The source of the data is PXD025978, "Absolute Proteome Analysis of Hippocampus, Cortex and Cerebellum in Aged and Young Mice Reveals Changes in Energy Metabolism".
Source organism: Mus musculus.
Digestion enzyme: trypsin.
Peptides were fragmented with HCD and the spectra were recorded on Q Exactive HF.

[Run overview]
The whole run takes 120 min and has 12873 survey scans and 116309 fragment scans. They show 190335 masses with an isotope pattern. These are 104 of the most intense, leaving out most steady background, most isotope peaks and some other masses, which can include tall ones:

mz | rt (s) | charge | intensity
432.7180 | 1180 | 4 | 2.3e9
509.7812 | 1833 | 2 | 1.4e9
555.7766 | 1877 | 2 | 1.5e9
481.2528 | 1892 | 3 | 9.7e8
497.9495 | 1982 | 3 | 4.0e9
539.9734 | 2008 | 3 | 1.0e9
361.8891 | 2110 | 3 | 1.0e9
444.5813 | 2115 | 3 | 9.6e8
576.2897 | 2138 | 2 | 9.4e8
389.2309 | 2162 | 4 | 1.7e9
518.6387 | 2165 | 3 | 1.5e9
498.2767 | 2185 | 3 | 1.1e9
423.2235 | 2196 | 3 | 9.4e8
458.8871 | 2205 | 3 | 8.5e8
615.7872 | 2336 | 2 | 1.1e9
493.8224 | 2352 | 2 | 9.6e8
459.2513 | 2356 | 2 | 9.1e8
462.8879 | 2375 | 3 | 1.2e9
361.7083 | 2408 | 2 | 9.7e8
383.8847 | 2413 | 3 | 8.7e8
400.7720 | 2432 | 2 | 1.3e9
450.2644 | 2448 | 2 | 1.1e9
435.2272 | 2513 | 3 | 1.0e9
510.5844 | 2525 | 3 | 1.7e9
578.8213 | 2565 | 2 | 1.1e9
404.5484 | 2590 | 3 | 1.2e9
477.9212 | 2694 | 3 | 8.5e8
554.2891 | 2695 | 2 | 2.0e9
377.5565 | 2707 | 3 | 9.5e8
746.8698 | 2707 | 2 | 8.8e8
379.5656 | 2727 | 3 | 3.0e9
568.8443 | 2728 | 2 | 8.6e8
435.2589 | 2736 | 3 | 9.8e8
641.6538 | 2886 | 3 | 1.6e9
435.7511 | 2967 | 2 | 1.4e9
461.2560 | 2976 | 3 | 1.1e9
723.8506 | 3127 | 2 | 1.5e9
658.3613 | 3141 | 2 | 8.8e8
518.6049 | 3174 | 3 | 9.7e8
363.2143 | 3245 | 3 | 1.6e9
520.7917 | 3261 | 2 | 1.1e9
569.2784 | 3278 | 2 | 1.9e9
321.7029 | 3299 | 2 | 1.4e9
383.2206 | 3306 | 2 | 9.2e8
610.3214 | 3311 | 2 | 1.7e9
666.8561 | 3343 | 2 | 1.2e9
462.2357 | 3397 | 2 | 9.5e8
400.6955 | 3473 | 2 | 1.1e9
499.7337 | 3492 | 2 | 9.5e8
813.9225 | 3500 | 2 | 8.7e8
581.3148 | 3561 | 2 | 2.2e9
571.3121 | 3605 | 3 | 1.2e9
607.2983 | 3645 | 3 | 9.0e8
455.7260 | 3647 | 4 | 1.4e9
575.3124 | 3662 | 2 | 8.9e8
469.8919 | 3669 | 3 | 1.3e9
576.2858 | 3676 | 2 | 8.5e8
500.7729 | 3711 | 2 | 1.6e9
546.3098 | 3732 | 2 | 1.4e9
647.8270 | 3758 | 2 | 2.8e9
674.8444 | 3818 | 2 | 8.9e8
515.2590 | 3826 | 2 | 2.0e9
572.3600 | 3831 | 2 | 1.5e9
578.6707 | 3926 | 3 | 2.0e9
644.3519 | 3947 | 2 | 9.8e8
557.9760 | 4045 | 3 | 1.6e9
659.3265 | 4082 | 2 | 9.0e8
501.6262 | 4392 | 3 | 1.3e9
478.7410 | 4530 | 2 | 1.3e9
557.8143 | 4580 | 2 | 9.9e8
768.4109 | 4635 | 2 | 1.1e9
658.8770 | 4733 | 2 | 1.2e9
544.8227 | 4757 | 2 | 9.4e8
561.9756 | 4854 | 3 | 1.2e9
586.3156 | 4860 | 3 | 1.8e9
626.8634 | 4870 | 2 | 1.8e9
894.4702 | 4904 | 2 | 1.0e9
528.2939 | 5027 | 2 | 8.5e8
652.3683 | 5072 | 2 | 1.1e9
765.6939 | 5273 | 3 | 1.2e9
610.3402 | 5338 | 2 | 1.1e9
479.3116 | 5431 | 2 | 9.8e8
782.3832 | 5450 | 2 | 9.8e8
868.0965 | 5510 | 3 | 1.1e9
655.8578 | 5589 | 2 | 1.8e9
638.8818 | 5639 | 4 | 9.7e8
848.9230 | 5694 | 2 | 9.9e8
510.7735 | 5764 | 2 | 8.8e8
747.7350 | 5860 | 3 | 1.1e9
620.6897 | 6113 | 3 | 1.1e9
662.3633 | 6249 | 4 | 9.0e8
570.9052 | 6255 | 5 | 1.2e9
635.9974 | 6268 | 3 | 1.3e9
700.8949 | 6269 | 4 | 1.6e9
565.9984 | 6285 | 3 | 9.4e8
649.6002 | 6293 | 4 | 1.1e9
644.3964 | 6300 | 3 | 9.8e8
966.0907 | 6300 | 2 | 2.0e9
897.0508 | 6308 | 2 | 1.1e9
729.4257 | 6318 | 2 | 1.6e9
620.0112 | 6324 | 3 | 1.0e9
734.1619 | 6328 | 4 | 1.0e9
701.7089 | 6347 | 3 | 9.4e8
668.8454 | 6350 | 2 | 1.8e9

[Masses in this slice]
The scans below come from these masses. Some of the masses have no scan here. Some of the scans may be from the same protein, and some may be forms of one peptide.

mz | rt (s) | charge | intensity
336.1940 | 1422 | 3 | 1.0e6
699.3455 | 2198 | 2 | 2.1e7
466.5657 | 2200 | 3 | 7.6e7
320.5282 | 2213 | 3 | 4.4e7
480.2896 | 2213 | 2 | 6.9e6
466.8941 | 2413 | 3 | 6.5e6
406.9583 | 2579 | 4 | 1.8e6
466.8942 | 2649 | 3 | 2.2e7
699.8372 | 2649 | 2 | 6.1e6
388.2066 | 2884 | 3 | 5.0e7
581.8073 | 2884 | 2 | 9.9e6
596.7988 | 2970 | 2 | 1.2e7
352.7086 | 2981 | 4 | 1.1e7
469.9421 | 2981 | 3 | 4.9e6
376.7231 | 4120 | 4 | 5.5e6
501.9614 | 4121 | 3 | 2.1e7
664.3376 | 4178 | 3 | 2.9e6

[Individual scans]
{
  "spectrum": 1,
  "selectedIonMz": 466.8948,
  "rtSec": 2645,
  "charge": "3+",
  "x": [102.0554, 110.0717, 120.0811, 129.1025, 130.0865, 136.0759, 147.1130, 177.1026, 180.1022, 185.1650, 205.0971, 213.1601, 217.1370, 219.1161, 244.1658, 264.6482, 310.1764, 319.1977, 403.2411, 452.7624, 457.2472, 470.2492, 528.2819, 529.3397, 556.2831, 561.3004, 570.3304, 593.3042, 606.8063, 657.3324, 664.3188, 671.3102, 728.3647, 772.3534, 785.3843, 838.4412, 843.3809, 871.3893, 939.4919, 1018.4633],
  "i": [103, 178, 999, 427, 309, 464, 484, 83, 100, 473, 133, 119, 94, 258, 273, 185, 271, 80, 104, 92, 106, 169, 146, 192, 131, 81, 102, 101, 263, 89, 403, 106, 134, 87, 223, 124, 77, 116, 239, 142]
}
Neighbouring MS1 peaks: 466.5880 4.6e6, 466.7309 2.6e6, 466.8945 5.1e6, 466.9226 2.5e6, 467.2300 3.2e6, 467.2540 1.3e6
Marked peaks:
- 120.0811: imm(F)
- 147.1130: y1
- 136.0759: imm(Y)
- 129.1025: y1-H2O
- 664.3188: y11^2
- 130.0865: y1-NH3
- 310.1764: y2
- 606.8063: y10^2
- 264.6482: y4^2
- 528.2819: y4
- 556.2831: b5
- 871.3893: b8
- 457.2472: y3
- 102.0554: imm(E)
- 657.3324: y5
- 772.3534: y6
- 843.3809: y7
Candidate: AN(+0.98)NRVADEAFYK (prob. 0.95)
Protein: Clathrin light chain A (Clta, O08585)

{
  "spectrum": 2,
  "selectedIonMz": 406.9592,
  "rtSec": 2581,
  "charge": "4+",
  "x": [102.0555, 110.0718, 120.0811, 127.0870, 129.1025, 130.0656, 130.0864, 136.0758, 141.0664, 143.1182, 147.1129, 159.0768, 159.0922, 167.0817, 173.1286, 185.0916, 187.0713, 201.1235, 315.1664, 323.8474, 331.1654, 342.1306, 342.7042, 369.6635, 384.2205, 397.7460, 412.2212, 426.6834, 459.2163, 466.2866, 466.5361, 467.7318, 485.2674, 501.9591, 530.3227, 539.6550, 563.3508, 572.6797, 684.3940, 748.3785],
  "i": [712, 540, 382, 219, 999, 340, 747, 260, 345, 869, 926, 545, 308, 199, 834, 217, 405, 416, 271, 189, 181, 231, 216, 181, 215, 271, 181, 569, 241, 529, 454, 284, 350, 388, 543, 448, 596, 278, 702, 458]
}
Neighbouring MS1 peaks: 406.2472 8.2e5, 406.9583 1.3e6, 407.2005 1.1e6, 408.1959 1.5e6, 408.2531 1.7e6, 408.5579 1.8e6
Marked peaks:
- 129.1025: y1-H2O
- 147.1129: y1
- 173.1286: a2
- 130.0864: y1-NH3
- 102.0555: imm(E)
- 684.3940: y5
- 110.0718: imm(H)
- 201.1235: b2
- 120.0811: imm(F)
- 485.2674: y8^2
- 315.1664: b3
- 342.1306: int(PED)
- 342.7042: y5^2
- 384.2205: y6-H2O^2
- 323.8474: y8^3
- 412.2212: b4
Candidate: SLNPEDPSTPFRHK (prob. 0.80)
Protein: Plexin-B1 (Plxnb1, Q8CJH3), if the peptide is right

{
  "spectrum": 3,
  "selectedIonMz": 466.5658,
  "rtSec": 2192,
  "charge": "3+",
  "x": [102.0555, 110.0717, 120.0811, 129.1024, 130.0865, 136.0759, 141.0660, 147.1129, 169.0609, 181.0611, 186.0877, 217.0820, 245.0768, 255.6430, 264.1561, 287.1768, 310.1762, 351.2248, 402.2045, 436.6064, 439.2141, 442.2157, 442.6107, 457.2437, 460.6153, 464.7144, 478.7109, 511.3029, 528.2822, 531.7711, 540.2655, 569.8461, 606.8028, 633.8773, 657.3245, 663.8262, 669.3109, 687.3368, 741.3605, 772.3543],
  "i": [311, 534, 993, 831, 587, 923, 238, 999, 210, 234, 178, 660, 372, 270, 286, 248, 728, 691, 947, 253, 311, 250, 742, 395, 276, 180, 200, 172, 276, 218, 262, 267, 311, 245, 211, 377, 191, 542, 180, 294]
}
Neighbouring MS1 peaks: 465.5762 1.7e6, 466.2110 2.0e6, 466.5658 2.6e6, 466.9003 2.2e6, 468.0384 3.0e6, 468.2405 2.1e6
Against scan 1, this peptide measures about 0.99 Da lighter. The peaks in common include that scan's y1, y2, y3, y4, y5, y6 and y10^2. Moved by the same mass, divided by the ion's charge: that scan's y11^2 to 663.8262.
Marked peaks:
- 147.1129: y1
- 120.0811: imm(F)
- 136.0759: imm(Y)
- 129.1024: y1-H2O
- 310.1762: y2
- 217.0820: int(DE-CO)
- 130.0865: y1-NH3
- 457.2437: y3
- 663.8262: y11^2
- 245.0768: int(DE)
- 102.0555: imm(E)
- 606.8028: y10^2
- 772.3543: y6
- 528.2822: y4
- 657.3245: y5
- 169.0609: b2-NH3
- 741.3605: b7
- 186.0877: b2
Candidate: ANNRVADEAFYK (prob. 0.99)
Protein: Clathrin light chain A (Clta, O08585)

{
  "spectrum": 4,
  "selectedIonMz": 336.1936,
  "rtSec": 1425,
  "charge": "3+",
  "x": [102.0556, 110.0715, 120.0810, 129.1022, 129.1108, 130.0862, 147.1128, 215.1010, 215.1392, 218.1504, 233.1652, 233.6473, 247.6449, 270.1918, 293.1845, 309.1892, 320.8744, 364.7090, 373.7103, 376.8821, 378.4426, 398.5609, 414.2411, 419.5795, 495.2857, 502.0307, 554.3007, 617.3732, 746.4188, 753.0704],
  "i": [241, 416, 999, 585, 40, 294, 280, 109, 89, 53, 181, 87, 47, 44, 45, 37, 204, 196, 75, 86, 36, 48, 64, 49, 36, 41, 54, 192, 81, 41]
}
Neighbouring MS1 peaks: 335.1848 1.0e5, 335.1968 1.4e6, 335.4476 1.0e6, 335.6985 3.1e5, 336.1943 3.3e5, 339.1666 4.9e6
Marked peaks:
- 120.0810: imm(F)
- 129.1022: y1-H2O
- 130.0862: y1-NH3
- 147.1128: y1
- 102.0556: imm(E)
- 364.7090: b6-H2O^2
- 617.3732: y5
- 233.1652: a2
- 746.4188: b6
- 373.7103: b6^2
- 309.1892: y5^2
Candidate: FLEVTRNK (prob. 0.85)
Protein: Ankyrin repeat domain-containing protein 53 (Ankrd53, Q3V0J4)

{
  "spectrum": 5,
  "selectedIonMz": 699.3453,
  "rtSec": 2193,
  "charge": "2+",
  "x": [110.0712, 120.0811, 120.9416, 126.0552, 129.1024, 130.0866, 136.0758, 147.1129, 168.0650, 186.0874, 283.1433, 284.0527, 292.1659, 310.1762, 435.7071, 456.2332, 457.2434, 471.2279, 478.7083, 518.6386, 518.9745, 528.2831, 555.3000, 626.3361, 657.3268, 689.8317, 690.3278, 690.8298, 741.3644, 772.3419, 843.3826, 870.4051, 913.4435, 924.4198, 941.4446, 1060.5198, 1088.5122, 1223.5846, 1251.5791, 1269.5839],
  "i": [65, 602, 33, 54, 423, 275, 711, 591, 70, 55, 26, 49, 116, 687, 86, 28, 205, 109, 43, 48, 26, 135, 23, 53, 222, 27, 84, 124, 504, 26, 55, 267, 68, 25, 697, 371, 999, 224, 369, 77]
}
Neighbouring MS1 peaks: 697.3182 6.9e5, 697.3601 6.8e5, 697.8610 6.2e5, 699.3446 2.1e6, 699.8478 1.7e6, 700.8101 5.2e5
Same neutral mass as scan 3, at another charge and at about the same time. Recurring here: that scan's b2, b7, y1, y2, y3, y4, y5 and y6.
Marked peaks:
- 1088.5122: b10
- 136.0758: imm(Y)
- 941.4446: b9
- 310.1762: y2
- 120.0811: imm(F)
- 147.1129: y1
- 741.3644: b7
- 129.1024: y1-H2O
- 1060.5198: a10
- 1251.5791: b11
- 130.0866: y1-NH3
- 870.4051: b8
- 1223.5846: a11
- 657.3268: y5
- 457.2434: y3
- 528.2831: y4
- 690.8298: precursor-NH3^2
- 292.1659: y2-H2O
- 471.2279: b9^2
- 435.7071: b8^2
- 913.4435: a9
- 843.3826: y7
- 186.0874: b2
- 626.3361: b6
- 456.2332: b4
- 772.3419: y6
- 924.4198: b9-NH3
- 555.3000: b5
Candidate: ANNRVADEAFYK (prob. 0.99)
Protein: Clathrin light chain A (Clta, O08585)

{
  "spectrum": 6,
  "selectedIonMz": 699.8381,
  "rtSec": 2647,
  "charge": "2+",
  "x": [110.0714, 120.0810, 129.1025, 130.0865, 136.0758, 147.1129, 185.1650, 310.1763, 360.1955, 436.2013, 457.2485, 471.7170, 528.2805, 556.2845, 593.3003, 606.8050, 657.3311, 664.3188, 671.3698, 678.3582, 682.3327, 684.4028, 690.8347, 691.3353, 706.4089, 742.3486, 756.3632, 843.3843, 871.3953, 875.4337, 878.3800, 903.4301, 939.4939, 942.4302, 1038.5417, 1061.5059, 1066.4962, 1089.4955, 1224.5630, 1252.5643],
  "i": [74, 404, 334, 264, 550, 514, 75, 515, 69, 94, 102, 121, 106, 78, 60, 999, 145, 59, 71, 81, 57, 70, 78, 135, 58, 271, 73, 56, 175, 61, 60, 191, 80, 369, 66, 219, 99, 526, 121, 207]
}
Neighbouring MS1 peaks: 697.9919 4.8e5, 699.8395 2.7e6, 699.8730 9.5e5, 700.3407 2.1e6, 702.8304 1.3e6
The same neutral mass as scan 1, in a different charge state and at about the same time. The peaks in common include scan 1's y1, y2, y3, y4, y5, y7, y10^2 and y11^2.
Marked peaks:
- 606.8050: y10^2
- 136.0758: imm(Y)
- 1089.4955: b10
- 310.1763: y2
- 147.1129: y1
- 120.0810: imm(F)
- 942.4302: b9
- 129.1025: y1-H2O
- 742.3486: b7
- 130.0865: y1-NH3
- 1061.5059: a10
- 1252.5643: b11
- 871.3953: b8
- 657.3311: y5
- 1224.5630: a11
- 471.7170: b9^2
- 528.2805: y4
- 457.2485: y3
- 436.2013: b8^2
- 690.8347: precursor-H2O^2
- 556.2845: b5
- 664.3188: y11^2
- 843.3843: y7
Candidate: AN(+0.98)NRVADEAFYK (prob. 0.95)
Protein: Clathrin light chain A (Clta, O08585)

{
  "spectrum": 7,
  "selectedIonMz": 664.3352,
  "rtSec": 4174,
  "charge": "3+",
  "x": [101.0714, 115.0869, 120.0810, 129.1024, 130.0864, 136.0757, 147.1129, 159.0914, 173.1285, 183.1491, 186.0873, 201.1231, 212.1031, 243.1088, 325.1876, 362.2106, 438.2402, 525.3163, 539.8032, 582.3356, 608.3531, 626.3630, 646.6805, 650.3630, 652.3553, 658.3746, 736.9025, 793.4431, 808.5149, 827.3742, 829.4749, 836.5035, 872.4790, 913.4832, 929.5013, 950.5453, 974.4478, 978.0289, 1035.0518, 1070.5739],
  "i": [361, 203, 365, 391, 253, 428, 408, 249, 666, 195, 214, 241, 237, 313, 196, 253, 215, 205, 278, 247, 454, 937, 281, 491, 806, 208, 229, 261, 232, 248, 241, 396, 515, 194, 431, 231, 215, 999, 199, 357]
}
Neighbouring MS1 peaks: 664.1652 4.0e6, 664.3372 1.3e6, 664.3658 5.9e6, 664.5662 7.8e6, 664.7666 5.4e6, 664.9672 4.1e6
Marked peaks:
- 650.3630: b6
- 136.0757: imm(Y)
- 147.1129: y1
- 129.1024: y1-H2O
- 120.0810: imm(F)
- 101.0714: imm(Q)
- 130.0864: y1-NH3
- 827.3742: y7
- 201.1231: y2-NH3
- 974.4478: y8
- 438.2402: b8^2
Candidate: ALRPPDPQAAFSYEETAK (prob. 0.90)
Protein: Plexin-B1 (Plxnb1, Q8CJH3)

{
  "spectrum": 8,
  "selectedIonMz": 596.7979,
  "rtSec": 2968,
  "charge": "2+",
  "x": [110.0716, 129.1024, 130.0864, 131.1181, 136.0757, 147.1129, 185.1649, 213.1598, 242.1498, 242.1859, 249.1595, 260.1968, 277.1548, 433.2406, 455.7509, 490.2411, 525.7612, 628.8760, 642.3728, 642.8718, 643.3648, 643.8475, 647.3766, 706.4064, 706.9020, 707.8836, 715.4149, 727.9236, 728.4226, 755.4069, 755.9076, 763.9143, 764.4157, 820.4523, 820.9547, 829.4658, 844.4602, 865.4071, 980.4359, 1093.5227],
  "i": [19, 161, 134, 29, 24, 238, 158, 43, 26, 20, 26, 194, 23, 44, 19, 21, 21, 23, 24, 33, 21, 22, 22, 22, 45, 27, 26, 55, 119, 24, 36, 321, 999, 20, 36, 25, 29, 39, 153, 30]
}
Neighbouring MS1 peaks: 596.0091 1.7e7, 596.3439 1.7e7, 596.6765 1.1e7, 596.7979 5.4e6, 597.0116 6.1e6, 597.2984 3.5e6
Marked peaks:
- 147.1129: y1
- 129.1024: y1-H2O
- 185.1649: a2
- 980.4359: y9
- 130.0864: y1-NH3
- 433.2406: y4
- 213.1598: b2
- 865.4071: y8
- 1093.5227: y10
- 647.3766: y6
Candidate: VLDCDTISQAK (prob. 0.99)
Protein: Plexin-B1 (Plxnb1, Q8CJH3)

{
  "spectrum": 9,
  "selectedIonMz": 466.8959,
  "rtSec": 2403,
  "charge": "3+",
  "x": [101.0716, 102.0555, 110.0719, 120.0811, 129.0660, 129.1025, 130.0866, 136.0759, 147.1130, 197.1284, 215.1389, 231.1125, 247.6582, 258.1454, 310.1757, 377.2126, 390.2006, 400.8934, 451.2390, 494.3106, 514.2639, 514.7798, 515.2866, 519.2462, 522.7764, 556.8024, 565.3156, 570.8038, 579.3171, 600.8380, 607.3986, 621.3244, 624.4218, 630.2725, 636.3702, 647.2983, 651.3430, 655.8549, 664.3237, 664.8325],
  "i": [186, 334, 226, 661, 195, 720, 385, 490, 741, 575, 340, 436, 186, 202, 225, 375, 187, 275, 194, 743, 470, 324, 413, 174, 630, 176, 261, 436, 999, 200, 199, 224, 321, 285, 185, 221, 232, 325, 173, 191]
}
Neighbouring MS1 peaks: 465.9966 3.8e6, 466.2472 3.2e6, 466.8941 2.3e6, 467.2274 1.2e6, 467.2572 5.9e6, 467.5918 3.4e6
Marked peaks:
- 147.1130: y1
- 129.1025: y1-H2O
- 120.0811: imm(F)
- 136.0759: imm(Y)
- 130.0866: y1-NH3
- 102.0555: imm(E)
- 310.1757: y2
- 664.3237: y11^2
Candidate: ANN(+0.98)RVADEAFYK (prob. 0.25); else AN(+0.98)NRVADEAFYK (prob. 0.25)
Localization is not certain.
Protein: Clathrin light chain A (Clta, O08585), if the peptide is right

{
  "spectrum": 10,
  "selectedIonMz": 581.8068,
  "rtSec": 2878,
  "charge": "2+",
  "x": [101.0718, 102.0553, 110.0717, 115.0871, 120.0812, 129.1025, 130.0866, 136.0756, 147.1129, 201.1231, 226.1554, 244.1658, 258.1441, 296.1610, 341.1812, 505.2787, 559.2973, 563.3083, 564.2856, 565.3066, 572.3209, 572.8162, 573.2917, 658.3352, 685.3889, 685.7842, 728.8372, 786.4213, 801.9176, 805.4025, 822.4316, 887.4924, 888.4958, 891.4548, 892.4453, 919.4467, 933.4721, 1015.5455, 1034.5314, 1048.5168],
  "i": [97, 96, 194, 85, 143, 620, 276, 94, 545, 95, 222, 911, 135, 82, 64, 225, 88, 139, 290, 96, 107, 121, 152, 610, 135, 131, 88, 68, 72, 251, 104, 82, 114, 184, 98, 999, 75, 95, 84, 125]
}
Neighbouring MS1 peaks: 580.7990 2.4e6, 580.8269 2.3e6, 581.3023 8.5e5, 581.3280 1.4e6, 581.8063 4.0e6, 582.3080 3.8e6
Marked peaks:
- 919.4467: b8
- 244.1658: y2
- 129.1025: y1-H2O
- 658.3352: b6
- 147.1129: y1
- 130.0866: y1-NH3
- 805.4025: b7
- 505.2787: y4
- 226.1554: y2-H2O
- 891.4548: a8
- 573.2917: precursor-NH3^2
- 120.0812: imm(F)
- 341.1812: y3-NH3
Candidate: VARLCDFNPK (prob. 0.90)
Protein: Clathrin light chain A (Clta, O08585)

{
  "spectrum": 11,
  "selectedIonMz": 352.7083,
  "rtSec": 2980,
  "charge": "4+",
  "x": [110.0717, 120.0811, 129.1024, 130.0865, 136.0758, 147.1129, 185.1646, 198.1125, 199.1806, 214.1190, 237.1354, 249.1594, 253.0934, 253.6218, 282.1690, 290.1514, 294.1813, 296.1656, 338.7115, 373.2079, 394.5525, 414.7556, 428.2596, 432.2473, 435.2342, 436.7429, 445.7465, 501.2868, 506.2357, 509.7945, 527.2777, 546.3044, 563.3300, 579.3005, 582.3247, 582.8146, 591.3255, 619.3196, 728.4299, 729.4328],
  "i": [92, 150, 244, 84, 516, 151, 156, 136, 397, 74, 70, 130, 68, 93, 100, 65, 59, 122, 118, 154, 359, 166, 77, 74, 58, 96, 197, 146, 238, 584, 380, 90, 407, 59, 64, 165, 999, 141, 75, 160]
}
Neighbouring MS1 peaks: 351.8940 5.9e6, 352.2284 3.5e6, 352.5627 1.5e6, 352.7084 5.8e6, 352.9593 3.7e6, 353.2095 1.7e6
Marked peaks:
- 591.3255: y9^2
- 509.7945: y8^2
- 136.0758: imm(Y)
- 563.3300: y4
- 199.1806: a2
- 394.5525: y9^3
- 129.1024: y1-H2O
- 506.2357: int(YARD)
- 582.8146: y9-NH3^2
- 147.1129: y1
- 296.1656: y9^4
- 338.7115: y5^2
- 282.1690: y4^2
- 546.3044: y4-NH3
- 130.0865: y1-NH3
- 432.2473: y10^3
- 582.3247: y9-H2O^2
Candidate: LLYARDIPRYK (prob. 0.99)
Protein: Plexin-B1 (Plxnb1, Q8CJH3)

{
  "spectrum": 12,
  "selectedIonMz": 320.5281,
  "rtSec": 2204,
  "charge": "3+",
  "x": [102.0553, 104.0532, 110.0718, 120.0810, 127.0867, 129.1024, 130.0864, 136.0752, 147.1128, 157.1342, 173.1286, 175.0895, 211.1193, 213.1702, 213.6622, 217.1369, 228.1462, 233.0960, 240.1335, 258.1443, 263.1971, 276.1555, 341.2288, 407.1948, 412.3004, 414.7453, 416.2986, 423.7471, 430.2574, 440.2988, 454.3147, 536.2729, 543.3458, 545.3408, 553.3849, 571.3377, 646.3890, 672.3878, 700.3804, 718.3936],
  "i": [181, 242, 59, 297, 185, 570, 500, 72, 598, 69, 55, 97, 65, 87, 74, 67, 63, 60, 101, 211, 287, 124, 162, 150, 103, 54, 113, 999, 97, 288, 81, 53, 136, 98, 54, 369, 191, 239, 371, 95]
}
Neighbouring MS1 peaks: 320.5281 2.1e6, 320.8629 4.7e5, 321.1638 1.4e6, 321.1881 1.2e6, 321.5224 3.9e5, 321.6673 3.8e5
Marked peaks:
- 423.7471: y7^2
- 147.1128: y1
- 129.1024: y1-H2O
- 130.0864: y1-NH3
- 440.2988: int(ARLV)
- 104.0532: imm(M)
- 258.1443: y2-H2O
- 102.0553: imm(E)
- 341.2288: b3
- 407.1948: y3
- 276.1555: y2
- 454.3147: b4
- 157.1342: a2
- 228.1462: int(AR)
- 553.3849: b5
- 414.7453: y7-H2O^2
Candidate: LARLVMEK (prob. 0.99)
Protein: Isoaspartyl peptidase/L-asparaginase (Asrgl1, Q8C0M9) (or a close relative)

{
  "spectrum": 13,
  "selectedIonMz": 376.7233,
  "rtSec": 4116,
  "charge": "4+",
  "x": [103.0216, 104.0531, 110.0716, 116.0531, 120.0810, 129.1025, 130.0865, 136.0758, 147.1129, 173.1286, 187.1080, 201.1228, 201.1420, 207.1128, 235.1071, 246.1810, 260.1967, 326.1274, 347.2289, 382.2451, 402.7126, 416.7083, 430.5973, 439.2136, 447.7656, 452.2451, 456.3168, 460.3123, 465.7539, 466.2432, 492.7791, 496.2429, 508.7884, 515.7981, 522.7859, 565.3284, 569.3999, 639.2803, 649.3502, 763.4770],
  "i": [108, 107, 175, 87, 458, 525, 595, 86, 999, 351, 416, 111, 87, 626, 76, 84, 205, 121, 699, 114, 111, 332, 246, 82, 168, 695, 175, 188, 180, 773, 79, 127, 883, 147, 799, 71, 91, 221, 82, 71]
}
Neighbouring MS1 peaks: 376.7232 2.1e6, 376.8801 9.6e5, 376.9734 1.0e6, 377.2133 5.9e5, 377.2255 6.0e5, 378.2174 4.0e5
Marked peaks:
- 147.1129: y1
- 522.7859: b9^2
- 466.2432: b8^2
- 347.2289: y3
- 130.0865: y1-NH3
- 129.1025: y1-H2O
- 187.1080: a2
- 173.1286: int(IS-CO)
- 416.7083: b7^2
- 430.5973: y11^3
- 260.1967: y2
- 460.3123: y4
- 201.1228: int(IS)
- 104.0531: imm(M)
Candidate: DVSRMRSVLISLK (prob. 0.99)
Protein: Clathrin light chain A (Clta, O08585)

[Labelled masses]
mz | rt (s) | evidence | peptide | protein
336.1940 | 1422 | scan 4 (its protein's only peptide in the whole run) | FLEVTRNK | Ankrd53 (rests on one peptide)
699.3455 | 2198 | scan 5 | ANNRVADEAFYK | Clta
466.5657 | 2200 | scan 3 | ANNRVADEAFYK | Clta
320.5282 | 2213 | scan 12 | LARLVMEK | Asrgl1 (or a close relative)
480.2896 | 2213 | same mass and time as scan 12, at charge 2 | LARLVMEK | Asrgl1 (or a close relative)
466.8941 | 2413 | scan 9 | ANN(+0.98)RVADEAFYK (only a guess) | Clta, if the peptide is right
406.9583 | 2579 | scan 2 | SLNPEDPSTPFRHK (uncertain) | Plxnb1, if the peptide is right
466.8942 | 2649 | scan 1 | AN(+0.98)NRVADEAFYK | Clta
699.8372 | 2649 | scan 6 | AN(+0.98)NRVADEAFYK | Clta
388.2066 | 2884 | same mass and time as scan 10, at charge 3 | VARLCDFNPK | Clta
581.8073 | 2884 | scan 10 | VARLCDFNPK | Clta
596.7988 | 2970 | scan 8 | VLDCDTISQAK | Plxnb1
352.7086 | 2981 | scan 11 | LLYARDIPRYK | Plxnb1
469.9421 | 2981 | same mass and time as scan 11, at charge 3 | LLYARDIPRYK | Plxnb1
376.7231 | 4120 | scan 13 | DVSRMRSVLISLK | Clta
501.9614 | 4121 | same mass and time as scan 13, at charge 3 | DVSRMRSVLISLK | Clta
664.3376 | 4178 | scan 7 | ALRPPDPQAAFSYEETAK | Plxnb1

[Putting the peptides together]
- Scans 1, 3, 5, 6, 10 and 13: 3 peptides of Clathrin light chain A (Clta, O08585). These scans cover residues 158-169, 201-210 and 217-229 of its 235 residues. Scan 9 may belong here too.
- Scans 7, 8 and 11: 3 peptides of Plexin-B1 (Plxnb1, Q8CJH3). These scans cover residues 188-205, 1755-1765 and 2020-2030 of its 2119 residues. Scan 2 may belong here too.